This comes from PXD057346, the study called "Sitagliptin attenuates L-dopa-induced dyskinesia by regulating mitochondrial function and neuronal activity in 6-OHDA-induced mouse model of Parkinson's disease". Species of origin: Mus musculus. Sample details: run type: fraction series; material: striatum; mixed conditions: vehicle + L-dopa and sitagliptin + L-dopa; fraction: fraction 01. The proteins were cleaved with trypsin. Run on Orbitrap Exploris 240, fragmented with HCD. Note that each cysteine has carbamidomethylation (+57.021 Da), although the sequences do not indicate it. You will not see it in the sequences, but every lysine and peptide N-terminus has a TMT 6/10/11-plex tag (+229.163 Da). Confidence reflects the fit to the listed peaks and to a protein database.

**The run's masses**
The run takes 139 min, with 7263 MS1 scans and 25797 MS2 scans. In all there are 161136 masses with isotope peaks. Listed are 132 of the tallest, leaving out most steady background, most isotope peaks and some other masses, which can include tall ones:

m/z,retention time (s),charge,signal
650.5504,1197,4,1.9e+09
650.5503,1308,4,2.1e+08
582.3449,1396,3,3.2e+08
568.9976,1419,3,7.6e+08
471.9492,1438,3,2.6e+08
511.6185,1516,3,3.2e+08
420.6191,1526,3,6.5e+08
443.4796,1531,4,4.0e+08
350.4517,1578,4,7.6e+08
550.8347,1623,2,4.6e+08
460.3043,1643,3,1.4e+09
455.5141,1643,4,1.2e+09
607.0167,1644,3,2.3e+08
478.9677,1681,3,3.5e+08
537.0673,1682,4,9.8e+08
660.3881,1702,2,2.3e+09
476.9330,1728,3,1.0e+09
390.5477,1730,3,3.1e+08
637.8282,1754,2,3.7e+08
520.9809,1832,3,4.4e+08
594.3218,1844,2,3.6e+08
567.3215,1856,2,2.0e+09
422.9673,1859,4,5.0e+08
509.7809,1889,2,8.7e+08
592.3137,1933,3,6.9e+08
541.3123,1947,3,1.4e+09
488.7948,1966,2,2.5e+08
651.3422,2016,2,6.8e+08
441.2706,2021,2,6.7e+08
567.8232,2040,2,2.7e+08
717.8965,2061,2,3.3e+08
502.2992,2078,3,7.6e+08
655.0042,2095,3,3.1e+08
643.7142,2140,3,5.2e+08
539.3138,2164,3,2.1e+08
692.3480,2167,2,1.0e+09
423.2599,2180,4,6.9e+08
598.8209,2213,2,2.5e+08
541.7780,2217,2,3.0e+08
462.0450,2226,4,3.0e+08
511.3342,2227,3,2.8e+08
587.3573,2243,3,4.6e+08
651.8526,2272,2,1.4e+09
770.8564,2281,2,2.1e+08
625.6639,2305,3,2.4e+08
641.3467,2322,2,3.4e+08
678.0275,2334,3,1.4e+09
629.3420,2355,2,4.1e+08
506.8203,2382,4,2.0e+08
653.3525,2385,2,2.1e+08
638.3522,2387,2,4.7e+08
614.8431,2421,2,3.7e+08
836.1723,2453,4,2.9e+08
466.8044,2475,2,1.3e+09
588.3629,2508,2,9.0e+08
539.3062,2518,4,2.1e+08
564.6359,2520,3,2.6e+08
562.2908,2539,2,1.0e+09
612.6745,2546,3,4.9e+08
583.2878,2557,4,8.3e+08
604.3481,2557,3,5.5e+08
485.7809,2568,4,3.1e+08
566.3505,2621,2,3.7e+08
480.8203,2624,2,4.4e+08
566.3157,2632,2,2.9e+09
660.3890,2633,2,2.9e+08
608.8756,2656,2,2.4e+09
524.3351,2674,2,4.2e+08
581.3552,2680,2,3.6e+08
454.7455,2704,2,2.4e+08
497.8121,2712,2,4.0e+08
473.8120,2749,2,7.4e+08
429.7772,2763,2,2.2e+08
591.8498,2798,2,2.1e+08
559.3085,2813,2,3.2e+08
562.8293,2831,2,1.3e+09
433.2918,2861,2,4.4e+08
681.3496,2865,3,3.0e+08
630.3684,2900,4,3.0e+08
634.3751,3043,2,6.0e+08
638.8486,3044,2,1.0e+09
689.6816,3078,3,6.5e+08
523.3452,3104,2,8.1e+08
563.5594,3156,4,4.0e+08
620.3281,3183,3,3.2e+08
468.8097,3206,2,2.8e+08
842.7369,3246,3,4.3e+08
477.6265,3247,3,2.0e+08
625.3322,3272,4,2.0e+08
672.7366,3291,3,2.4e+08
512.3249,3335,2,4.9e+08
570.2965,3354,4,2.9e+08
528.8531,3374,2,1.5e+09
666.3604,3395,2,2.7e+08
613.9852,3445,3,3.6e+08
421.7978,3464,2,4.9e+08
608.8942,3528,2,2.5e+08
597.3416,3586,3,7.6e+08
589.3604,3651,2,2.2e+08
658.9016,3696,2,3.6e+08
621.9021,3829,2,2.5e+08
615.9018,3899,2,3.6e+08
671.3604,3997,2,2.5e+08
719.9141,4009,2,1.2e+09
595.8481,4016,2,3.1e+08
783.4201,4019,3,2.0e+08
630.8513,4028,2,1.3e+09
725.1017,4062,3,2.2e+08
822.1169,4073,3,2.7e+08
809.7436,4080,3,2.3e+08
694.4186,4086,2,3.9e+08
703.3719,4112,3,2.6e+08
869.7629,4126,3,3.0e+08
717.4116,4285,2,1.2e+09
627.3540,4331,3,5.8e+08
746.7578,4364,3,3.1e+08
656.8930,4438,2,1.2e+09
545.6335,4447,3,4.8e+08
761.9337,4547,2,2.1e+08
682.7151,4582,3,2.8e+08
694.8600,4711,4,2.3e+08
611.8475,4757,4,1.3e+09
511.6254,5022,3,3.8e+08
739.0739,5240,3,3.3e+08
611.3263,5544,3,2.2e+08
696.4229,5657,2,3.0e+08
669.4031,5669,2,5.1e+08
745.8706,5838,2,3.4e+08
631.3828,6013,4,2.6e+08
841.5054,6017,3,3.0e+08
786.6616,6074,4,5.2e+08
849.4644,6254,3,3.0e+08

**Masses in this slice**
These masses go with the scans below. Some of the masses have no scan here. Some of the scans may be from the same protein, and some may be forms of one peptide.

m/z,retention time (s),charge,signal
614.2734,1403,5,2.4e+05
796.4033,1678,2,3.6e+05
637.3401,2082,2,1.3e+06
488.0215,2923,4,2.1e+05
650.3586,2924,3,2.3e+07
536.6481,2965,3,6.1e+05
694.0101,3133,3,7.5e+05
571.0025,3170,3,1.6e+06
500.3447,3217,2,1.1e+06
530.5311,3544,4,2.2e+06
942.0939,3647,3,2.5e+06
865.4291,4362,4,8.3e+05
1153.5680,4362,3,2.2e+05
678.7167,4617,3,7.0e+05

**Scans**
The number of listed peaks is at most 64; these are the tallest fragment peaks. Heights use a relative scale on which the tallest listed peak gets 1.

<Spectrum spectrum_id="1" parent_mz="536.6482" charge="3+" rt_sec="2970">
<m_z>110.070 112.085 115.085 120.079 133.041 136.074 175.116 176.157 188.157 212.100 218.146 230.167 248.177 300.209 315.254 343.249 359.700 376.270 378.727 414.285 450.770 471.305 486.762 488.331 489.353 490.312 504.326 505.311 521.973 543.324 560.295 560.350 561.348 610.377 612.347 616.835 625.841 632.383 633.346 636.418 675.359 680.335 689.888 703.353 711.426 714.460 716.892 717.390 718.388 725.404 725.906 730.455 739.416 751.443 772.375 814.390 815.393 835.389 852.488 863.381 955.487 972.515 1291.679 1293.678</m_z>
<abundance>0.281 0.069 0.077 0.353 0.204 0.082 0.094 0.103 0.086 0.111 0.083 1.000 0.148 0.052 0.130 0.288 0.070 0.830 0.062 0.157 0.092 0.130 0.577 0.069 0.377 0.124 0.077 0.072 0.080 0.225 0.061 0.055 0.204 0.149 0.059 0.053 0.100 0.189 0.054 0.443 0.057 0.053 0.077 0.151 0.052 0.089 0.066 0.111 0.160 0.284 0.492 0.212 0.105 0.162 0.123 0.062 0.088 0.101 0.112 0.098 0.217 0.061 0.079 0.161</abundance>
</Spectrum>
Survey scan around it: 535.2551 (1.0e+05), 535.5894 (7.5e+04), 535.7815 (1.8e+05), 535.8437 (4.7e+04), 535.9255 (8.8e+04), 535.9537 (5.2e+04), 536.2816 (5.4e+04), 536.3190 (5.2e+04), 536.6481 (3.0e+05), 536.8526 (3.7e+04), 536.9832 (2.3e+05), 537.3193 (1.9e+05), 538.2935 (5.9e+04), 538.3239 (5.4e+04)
What it could be:
1. IQRETDFLK [99%]
From: Double zinc ribbon and ankyrin repeat-containing protein 1 (Dzank1, Q8C008)
Marked peaks: 112.085 immonium R-17, 120.079 immonium F, 230.167 whole tag, 315.254 a(1), 343.249 b(1), 376.270 y(1), 378.727 b(4)^2, 471.305 b(2), 486.762 b(6)^2, 489.353 y(2), 560.295 b(7)^2, 610.377 b(3)-17, 616.835 b(8)^2, 633.346 y(8)^2, 636.418 y(3), 739.416 b(4)-17, 751.443 y(4), 852.488 y(5), 955.487 b(6)-17, 972.515 b(6)

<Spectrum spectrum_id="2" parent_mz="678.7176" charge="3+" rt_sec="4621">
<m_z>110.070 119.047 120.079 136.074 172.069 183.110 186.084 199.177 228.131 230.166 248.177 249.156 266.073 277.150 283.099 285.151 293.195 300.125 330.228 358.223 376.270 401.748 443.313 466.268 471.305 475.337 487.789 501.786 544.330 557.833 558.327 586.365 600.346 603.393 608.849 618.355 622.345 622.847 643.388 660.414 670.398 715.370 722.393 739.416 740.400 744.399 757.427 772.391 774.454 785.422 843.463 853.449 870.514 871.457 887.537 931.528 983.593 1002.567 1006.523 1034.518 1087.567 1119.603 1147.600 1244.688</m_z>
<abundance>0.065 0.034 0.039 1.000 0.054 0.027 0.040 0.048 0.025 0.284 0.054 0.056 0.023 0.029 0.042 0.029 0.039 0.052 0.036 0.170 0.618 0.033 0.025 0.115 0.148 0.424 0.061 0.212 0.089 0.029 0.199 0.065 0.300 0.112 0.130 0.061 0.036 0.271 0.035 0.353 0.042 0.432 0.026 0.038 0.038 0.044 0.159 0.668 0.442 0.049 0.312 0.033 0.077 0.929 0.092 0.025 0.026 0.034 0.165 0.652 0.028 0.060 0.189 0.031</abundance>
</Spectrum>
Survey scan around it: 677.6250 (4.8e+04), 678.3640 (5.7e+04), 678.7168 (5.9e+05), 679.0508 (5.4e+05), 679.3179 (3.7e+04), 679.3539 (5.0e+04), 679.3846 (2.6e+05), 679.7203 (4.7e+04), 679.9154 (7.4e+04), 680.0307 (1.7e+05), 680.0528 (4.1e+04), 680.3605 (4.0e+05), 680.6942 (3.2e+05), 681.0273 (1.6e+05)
What it could be:
1. QIEN(deam)GVYLINGQVK [99%]
From: Protein odr-4 homolog (Odr4, Q4PJX1)
Marked peaks: 136.074 immonium Y, 172.069 int. NG, 186.084 int. GQ, 228.131 int. IN, 230.166 whole tag, 249.156 int. YL-28, 277.150 int. YL, 285.151 int. ING, 300.125 int. NGQ, 330.228 a(1), 358.223 b(1), 376.270 y(1), 443.313 a(2), 471.305 b(2), 475.337 y(2), 586.365 y(3)-17, 600.346 b(3), 603.393 y(3), 643.388 y(4)-17, 660.414 y(4), 715.370 b(4), 744.399 a(5), 757.427 y(5)-17, 772.391 b(5), 774.454 y(5), 843.463 a(6), 853.449 b(6)-18, 870.514 y(6)-17, 871.457 b(6), 887.537 y(6), 983.593 y(7)-17, 1006.523 a(7), 1034.518 b(7), 1119.603 a(8), 1147.600 b(8)

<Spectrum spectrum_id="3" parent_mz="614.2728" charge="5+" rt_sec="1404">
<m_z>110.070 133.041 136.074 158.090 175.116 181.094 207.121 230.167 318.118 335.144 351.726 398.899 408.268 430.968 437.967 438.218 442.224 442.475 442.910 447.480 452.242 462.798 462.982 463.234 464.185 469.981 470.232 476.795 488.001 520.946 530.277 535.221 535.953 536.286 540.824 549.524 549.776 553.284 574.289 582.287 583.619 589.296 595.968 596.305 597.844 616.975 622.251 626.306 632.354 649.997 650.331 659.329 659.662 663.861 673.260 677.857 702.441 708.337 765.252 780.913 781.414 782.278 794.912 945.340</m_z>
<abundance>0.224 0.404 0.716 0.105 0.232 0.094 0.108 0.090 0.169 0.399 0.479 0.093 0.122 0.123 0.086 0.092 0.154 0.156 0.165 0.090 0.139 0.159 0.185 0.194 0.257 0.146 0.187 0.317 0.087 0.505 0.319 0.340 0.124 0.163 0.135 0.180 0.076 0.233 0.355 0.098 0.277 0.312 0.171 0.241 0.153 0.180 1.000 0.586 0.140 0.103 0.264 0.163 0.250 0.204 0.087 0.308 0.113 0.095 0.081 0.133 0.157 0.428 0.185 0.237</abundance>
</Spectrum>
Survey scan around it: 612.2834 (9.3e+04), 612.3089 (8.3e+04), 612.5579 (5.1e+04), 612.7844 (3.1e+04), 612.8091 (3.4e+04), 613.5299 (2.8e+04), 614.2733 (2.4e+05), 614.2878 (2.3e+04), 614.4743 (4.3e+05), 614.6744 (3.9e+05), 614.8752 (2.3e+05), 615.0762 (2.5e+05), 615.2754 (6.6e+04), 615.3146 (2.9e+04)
What it could be:
1. KDLHQNCPHCQVM(ox)YCSAECR [99%]
From: Protein-lysine N-trimethyltransferase SMYD5 (Smyd5, Q3TYX3)
Marked peaks: 110.070 immonium H, 133.041 immonium C(cam), 136.074 immonium Y, 158.090 y(1)-17, 175.116 y(1), 230.167 whole tag, 318.118 y(2)-17, 335.144 y(2), 351.726 b(2)^2, 398.899 b(6)^3, 408.268 b(3)^2, 452.242 b(7)^3, 464.185 y(3), 476.795 b(4)^2, 530.277 b(9)^3, 535.221 y(4), 540.824 b(5)^2, 583.619 b(10)^3, 597.844 b(6)^2, 622.251 y(5), 626.306 b(11)^3, 659.329 b(12)^3, 659.662 b(12)^3 M+1, 677.857 b(7)^2, 702.441 b(2), 708.337 b(13)^3, 765.252 y(6)-17, 782.278 y(6), 794.912 b(9)^2, 945.340 y(7)

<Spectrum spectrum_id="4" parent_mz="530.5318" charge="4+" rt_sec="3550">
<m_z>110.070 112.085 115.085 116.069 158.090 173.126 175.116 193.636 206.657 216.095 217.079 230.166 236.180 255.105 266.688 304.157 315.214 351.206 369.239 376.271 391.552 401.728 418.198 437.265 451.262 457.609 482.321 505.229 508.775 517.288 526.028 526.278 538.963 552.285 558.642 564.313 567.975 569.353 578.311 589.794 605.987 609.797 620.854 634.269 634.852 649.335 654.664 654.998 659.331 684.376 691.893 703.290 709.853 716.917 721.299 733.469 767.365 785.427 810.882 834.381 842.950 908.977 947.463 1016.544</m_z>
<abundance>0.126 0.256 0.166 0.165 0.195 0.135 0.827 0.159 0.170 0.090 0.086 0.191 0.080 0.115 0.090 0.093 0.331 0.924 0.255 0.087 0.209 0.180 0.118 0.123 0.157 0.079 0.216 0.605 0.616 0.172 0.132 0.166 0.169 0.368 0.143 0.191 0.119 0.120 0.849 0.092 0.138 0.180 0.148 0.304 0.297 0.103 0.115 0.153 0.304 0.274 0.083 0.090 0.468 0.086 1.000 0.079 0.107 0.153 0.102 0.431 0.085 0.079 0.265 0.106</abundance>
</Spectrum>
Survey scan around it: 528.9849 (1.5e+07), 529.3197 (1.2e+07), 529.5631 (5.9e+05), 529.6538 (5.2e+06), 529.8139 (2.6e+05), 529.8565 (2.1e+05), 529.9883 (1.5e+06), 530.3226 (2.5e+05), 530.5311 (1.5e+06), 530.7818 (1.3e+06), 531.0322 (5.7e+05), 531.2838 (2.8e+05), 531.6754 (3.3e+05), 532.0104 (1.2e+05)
What it could be:
1. RLSDTVDRLLSESNER [99%]
From: Liprin-alpha 4 (Ppfia4, B8QI36)
Marked peaks: 112.085 immonium R-17, 158.090 y(1)-17, 175.116 y(1), 193.636 b(1)^2, 217.079 int. DT, 230.166 whole tag, 304.157 y(2), 351.206 b(4)^2, 391.552 b(8)^3, 401.728 b(5)^2, 418.198 y(3), 451.262 b(6)^2, 482.321 b(2)-17, 505.229 y(4), 508.775 b(7)^2, 526.028 p-18^4, 526.278 p-17^4, 538.963 b(12)^3, 552.285 y(9)^2, 567.975 b(13)^3, 569.353 b(3)-17, 578.311 b(8)-17^2, 605.987 b(14)^3, 609.797 y(10)^2, 634.269 y(5), 634.852 b(9)-17^2, 659.331 y(11)^2, 684.376 b(4)-17, 703.290 y(6)-18, 709.853 y(12)^2, 721.299 y(6), 767.365 y(13)^2, 785.427 b(5)-17, 810.882 y(14)^2, 834.381 y(7), 842.950 b(13)-17^2, 947.463 y(8), 1016.544 b(7)

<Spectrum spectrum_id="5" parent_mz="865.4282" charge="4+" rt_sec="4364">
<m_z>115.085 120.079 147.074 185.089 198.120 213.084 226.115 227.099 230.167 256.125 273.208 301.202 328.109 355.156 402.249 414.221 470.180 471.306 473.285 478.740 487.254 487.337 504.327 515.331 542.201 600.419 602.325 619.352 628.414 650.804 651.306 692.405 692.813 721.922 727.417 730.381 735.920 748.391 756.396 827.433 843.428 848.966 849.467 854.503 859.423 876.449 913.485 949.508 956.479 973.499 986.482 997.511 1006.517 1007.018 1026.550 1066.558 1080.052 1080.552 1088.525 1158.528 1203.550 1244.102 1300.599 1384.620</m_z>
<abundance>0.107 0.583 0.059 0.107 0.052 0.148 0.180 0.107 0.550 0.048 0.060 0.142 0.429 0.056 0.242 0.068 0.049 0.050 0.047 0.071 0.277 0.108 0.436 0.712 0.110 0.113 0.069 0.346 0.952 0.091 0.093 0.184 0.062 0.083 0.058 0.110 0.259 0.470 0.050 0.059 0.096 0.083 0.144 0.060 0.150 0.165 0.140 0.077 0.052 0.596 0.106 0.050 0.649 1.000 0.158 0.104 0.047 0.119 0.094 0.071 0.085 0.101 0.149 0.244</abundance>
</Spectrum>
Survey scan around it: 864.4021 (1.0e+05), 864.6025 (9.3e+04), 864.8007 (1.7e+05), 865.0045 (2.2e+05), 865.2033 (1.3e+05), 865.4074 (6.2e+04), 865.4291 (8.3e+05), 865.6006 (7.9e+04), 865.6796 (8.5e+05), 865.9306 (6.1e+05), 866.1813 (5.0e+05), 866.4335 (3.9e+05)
What it could be:
1. ATLLPEGDKSPEEADFPDDPQEDKQ [99%]
From: Proline-rich protein 15 (Prr15, Q9D1T5)
Marked peaks: 120.079 immonium F, 147.074 y(1), 185.089 int. SP, 198.120 int. PQ-28, 213.084 int. PD, 226.115 int. PQ, 227.099 int. PE, 230.167 whole tag, 273.208 a(1), 301.202 b(1), 328.109 int. PDD, 355.156 int. PQE, 402.249 b(2), 470.180 int. DPQE, 473.285 int. DK, 478.740 y(6)-17^2, 487.254 y(6)^2, 487.337 a(3), 504.327 y(2), 515.331 b(3), 542.201 int. PEEAD, 600.419 a(4), 602.325 y(3)-17, 619.352 y(3), 628.414 b(4), 650.804 y(9)^2, 651.306 y(9)^2 M+1, 692.405 b(9)^2, 730.381 y(4)-18, 735.920 b(10)^2, 748.391 y(4), 756.396 int. PEGDK, 827.433 int. PQEDK, 843.428 int. PEGDKS, 848.966 b(12)^2, 849.467 b(12)^2 M+1, 854.503 b(6), 859.423 y(5)-17, 876.449 y(5), 913.485 b(13)^2, 956.479 y(6)-17, 973.499 y(6), 997.511 b(15)-18^2, 1006.517 b(15)^2, 1007.018 b(15)^2 M+1, 1026.550 b(8), 1080.052 b(16)^2, 1080.552 b(16)^2 M+1, 1088.525 y(7), 1203.550 y(8), 1300.599 y(9)

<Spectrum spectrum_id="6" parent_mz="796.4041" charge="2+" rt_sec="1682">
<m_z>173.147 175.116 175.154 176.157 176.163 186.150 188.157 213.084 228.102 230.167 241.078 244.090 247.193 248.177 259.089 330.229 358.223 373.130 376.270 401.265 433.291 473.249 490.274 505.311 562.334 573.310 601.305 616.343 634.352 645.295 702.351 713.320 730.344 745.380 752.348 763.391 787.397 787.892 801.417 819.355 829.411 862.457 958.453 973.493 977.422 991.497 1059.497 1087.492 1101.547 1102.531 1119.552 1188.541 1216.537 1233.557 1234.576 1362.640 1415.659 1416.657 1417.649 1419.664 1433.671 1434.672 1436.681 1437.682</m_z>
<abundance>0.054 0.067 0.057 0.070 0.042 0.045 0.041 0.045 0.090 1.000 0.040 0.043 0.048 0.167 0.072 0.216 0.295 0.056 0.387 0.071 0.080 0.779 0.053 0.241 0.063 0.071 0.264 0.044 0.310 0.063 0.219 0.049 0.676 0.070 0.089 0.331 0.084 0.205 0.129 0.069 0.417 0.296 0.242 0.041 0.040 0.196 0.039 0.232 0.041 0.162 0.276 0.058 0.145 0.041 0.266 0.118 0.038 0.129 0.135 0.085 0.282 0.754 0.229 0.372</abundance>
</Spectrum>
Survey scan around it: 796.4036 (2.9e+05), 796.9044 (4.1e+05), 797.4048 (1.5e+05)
What it could be:
1. QDQEVEEEK [99%]
From: Tubulin-specific chaperone C (Tbcc, Q8VCN9)
Marked peaks: 230.167 whole tag, 241.078 int. EE-18, 244.090 int. DQ, 259.089 int. EE, 330.229 a(1), 358.223 b(1), 373.130 int. DQE, 376.270 y(1), 473.249 b(2), 505.311 y(2), 573.310 a(3), 601.305 b(3), 616.343 y(3)-18, 634.352 y(3), 702.351 a(4), 713.320 b(4)-17, 730.344 b(4), 745.380 y(4)-18, 763.391 y(4), 787.397 p-18^2, 787.892 p-17^2, 801.417 a(5), 829.411 b(5), 862.457 y(5), 958.453 b(6), 973.493 y(6)-18, 991.497 y(6), 1059.497 a(7), 1087.492 b(7), 1101.547 y(7)-18, 1102.531 y(7)-17, 1119.552 y(7), 1188.541 a(8), 1216.537 b(8), 1234.576 y(8)

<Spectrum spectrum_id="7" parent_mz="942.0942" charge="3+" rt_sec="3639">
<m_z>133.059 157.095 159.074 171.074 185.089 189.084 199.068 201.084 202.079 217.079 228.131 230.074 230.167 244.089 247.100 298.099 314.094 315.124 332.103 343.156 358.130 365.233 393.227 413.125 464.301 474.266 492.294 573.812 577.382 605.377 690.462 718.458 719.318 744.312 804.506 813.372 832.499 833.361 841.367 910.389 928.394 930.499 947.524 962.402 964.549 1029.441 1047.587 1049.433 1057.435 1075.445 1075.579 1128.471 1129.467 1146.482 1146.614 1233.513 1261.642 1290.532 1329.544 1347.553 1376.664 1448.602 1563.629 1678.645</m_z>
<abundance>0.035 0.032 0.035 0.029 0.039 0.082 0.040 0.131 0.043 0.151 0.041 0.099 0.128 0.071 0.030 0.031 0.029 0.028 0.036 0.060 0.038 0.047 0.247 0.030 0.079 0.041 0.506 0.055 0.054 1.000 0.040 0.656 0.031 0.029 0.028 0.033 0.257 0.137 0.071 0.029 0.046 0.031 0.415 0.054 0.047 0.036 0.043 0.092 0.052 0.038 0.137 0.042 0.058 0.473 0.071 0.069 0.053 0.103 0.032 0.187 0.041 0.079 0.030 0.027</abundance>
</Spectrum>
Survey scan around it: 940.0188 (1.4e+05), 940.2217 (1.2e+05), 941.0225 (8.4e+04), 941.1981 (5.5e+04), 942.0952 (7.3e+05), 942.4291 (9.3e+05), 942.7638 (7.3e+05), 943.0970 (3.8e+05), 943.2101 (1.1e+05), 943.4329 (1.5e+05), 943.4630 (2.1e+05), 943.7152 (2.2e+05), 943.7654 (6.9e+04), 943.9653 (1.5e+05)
What it could be:
1. YVLLNDQADDTGGSPSENRGAESEA [99%]
From: DCC-interacting protein 13-beta (Appl2, Q8K3G9)
Marked peaks: 157.095 int. SP-28, 159.074 int. TG, 185.089 int. SP, 189.084 int. DT-28, 199.068 int. DT-18, 201.084 y(2)-18, 202.079 int. GGS, 217.079 int. DT, 228.131 int. LN, 230.074 int. ND, 230.167 whole tag, 244.089 int. DQ, 314.094 int. DDT-18, 315.124 int. DQA, 332.103 int. DDT, 343.156 int. LND, 358.130 int. NDQ, 365.233 a(1), 393.227 b(1), 464.301 a(2), 492.294 b(2), 577.382 a(3), 605.377 b(3), 690.462 a(4), 718.458 b(4), 719.318 y(7), 804.506 a(5), 832.499 b(5), 833.361 y(8), 930.499 b(6)-17, 947.524 b(6), 962.402 y(9), 1047.587 a(7), 1049.433 y(10), 1075.579 b(7), 1128.471 y(11)-18, 1129.467 y(11)-18 M+1, 1146.482 y(11), 1146.614 b(8), 1233.513 y(12), 1261.642 b(9), 1290.532 y(13), 1329.544 y(14)-18, 1347.553 y(14), 1376.664 b(10), 1448.602 y(15), 1563.629 y(16), 1678.645 y(17)

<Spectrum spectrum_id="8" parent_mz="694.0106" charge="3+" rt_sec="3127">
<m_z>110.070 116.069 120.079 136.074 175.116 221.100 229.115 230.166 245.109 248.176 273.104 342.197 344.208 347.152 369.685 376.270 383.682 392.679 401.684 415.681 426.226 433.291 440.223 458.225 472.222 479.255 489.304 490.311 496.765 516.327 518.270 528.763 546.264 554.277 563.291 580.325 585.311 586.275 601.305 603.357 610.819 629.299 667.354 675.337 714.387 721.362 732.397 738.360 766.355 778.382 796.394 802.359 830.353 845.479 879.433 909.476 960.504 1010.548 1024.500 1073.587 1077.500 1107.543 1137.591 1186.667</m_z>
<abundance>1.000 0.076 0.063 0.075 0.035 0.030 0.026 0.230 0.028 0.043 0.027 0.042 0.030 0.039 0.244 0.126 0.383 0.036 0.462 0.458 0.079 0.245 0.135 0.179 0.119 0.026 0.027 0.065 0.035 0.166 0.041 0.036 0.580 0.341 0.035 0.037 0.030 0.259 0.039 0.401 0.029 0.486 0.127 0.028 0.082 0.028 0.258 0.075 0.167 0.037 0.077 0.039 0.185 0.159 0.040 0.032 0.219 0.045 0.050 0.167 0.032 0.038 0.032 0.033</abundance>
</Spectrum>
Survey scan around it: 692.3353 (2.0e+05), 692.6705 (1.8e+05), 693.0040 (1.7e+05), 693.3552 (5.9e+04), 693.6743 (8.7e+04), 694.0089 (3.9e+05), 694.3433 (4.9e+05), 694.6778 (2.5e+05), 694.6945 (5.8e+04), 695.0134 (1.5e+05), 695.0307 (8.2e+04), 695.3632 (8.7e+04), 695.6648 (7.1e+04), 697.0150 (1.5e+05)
What it could be:
1. NSDM(ox)HLLDLESM(ox)GK [99%]
From: Rab GTPase-activating protein 1 (Rabgap1, A2AWA9)
Marked peaks: 110.070 immonium H, 230.166 whole tag, 342.197 int. LLD, 344.208 b(1), 376.270 y(1), 415.681 b(5)^2, 433.291 y(2), 472.222 b(6)^2, 479.255 int. HLLD, 516.327 y(3)-64, 518.270 a(3), 528.763 b(7)^2, 546.264 b(3), 580.325 y(3), 586.275 b(8)^2, 603.357 y(4)-64, 629.299 b(4)-64, 667.354 y(4), 732.397 y(5)-64, 766.355 b(5)-64, 778.382 y(5)-18, 796.394 y(5), 802.359 a(5), 830.353 b(5), 845.479 y(6)-64, 879.433 b(6)-64, 909.476 y(6), 960.504 y(7)-64, 1024.500 y(7), 1073.587 y(8)-64, 1107.543 b(8)-64, 1137.591 y(8), 1186.667 y(9)-64

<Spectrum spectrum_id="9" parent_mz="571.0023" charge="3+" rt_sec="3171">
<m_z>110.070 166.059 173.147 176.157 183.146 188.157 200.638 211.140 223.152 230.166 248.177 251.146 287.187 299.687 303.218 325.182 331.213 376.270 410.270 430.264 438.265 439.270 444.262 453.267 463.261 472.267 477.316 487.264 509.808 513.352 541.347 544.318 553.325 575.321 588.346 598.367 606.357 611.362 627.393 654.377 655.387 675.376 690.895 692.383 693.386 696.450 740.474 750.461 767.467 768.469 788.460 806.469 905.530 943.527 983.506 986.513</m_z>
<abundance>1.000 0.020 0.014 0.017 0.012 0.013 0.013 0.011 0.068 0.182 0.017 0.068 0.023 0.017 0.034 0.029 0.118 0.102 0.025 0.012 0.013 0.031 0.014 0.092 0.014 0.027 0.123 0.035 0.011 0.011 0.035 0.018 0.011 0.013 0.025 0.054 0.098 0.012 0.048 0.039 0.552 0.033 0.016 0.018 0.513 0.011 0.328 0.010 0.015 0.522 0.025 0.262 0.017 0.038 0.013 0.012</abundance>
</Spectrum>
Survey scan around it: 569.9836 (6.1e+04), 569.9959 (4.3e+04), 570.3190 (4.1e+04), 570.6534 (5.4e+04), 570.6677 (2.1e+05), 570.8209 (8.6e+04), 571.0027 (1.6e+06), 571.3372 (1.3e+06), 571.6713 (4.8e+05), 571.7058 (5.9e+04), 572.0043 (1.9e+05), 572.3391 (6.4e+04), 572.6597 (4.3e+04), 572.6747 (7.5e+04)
What it could be:
1. TPLGGIHLSETK [99%]
From: Disco interacting protein 2 homolog C (Dip2c, E9PWR4)
Marked peaks: 110.070 immonium H, 183.146 int. PL-28, 211.140 int. PL, 223.152 int. IH-28, 230.166 whole tag, 251.146 int. IH, 303.218 a(1), 325.182 int. PLGG, 331.213 b(1), 376.270 y(1), 438.265 int. PLGGI, 444.262 b(7)-18^2, 453.267 b(7)^2, 463.261 y(6)-18^2, 472.267 y(6)^2, 477.316 y(2), 509.808 b(8)^2, 513.352 a(3), 541.347 b(3), 544.318 b(9)-18^2, 553.325 b(9)^2, 575.321 int. PLGGIH, 588.346 y(3)-18, 598.367 b(4), 606.357 y(3), 627.393 a(5), 655.387 b(5), 675.376 y(4)-18, 690.895 y(11)^2, 693.386 y(4), 740.474 a(6), 750.461 b(6)-18, 768.469 b(6), 788.460 y(5)-18, 806.469 y(5), 905.530 b(7), 943.527 y(6)

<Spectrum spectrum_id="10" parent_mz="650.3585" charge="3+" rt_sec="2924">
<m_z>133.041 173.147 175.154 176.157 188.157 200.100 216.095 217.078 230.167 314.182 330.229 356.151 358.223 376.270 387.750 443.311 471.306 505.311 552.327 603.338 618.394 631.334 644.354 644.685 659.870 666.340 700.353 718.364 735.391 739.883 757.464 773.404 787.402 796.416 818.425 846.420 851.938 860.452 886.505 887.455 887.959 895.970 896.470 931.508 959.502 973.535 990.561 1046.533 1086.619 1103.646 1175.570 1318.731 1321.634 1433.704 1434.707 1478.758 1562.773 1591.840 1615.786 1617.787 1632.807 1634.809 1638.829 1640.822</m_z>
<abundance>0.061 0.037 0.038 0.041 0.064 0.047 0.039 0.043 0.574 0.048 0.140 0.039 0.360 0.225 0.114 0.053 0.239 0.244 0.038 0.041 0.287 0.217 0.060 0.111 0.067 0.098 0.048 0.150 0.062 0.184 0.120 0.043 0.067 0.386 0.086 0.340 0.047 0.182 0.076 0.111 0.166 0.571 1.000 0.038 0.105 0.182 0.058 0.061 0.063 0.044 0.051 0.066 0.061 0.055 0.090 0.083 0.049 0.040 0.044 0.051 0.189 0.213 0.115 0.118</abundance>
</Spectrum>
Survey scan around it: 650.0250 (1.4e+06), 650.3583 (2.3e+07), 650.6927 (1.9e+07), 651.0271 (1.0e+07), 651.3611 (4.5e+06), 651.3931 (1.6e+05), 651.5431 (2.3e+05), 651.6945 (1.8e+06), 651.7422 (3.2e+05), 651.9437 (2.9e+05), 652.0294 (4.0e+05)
What it could be:
1. QICSQLSERLEK [99%]
From: Rab GTPase-activating protein 1 (Rabgap1, A2AWA9)
Marked peaks: 133.041 immonium C(cam), 216.095 int. SQ, 217.078 int. SE, 230.167 whole tag, 330.229 a(1), 358.223 b(1), 376.270 y(1), 387.750 y(4)^2, 443.311 a(2), 471.306 b(2), 505.311 y(2), 552.327 y(7)^2, 603.338 a(3), 618.394 y(3), 631.334 b(3), 644.354 p-18^3, 644.685 p-17^3, 659.870 y(9)^2, 666.340 b(9)^2, 700.353 b(4)-18, 718.364 b(4), 739.883 y(10)^2, 757.464 y(4)-17, 787.402 b(11)^2, 818.425 a(5), 846.420 b(5), 886.505 y(5)-17, 931.508 a(6), 959.502 b(6), 973.535 y(6)-17, 990.561 y(6), 1046.533 b(7), 1086.619 y(7)-17, 1103.646 y(7), 1175.570 b(8), 1318.731 y(9), 1478.758 y(10), 1591.840 y(11)

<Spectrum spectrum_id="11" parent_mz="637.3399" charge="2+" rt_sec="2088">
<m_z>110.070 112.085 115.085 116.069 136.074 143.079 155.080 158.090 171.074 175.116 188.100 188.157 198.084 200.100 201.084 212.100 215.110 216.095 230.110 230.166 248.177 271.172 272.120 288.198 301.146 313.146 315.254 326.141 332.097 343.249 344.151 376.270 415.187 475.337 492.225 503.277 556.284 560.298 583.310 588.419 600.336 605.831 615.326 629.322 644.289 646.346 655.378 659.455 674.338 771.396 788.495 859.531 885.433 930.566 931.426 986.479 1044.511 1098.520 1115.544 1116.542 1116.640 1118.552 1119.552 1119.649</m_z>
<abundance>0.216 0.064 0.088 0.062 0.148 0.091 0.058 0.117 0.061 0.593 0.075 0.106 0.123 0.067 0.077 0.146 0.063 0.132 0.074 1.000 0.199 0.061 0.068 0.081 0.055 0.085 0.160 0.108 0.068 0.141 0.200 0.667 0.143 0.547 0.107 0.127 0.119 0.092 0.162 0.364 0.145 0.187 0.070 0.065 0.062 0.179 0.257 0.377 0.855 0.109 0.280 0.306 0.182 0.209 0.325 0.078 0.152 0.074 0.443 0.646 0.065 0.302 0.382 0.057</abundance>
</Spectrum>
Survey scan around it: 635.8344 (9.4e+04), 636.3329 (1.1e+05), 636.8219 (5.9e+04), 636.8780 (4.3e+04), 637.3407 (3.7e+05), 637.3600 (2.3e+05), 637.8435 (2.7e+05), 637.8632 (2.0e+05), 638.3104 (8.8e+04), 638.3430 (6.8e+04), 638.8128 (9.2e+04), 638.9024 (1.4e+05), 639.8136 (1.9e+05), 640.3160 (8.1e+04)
What it could be:
1. LCGNPNTLR [99%]
From: Tubulin-specific chaperone C (Tbcc, Q8VCN9)
Marked peaks: 112.085 immonium R-17, 158.090 y(1)-17, 175.116 y(1), 230.166 whole tag, 271.172 y(2)-17, 288.198 y(2), 313.146 int. PNT, 315.254 a(1), 326.141 int. NPN, 332.097 int. CGN, 343.249 b(1), 503.277 b(2), 560.298 b(3), 583.310 y(5)-17, 600.336 y(5), 646.346 a(4), 674.338 b(4), 771.396 b(5), 885.433 b(6), 931.426 y(8), 986.479 b(7)

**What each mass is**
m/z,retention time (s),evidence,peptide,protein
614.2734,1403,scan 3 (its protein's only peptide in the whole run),KDLHQNCPHCQVM(ox)YCSAECR,Smyd5 (rests on one peptide)
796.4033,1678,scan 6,QDQEVEEEK,Tbcc
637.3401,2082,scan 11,LCGNPNTLR,Tbcc
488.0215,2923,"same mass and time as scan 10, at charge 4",QICSQLSERLEK,Rabgap1
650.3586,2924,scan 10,QICSQLSERLEK,Rabgap1
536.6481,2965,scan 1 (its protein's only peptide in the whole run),IQRETDFLK,Dzank1 (rests on one peptide)
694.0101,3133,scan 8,NSDM(ox)HLLDLESM(ox)GK,Rabgap1
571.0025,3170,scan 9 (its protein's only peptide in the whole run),TPLGGIHLSETK,Dip2c (rests on one peptide)
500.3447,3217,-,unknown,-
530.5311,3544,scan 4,RLSDTVDRLLSESNER,Ppfia4
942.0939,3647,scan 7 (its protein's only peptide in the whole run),YVLLNDQADDTGGSPSENRGAESEA,Appl2 (rests on one peptide)
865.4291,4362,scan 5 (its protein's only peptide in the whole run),ATLLPEGDKSPEEADFPDDPQEDKQ,Prr15 (rests on one peptide)
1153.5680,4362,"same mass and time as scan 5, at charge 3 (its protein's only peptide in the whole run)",ATLLPEGDKSPEEADFPDDPQEDKQ,Prr15 (rests on one peptide)
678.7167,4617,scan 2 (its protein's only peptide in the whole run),QIEN(deam)GVYLINGQVK,Odr4 (rests on one peptide)

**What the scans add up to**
- Scans 6 and 11: 2 peptides of Tubulin-specific chaperone C (Tbcc, Q8VCN9). These scans cover residues 47-55 and 213-221 of its 341 residues.
- Scans 8 and 10: 2 peptides of Rab GTPase-activating protein 1 (Rabgap1, A2AWA9). These scans cover residues 354-367 and 934-945 of its 1064 residues.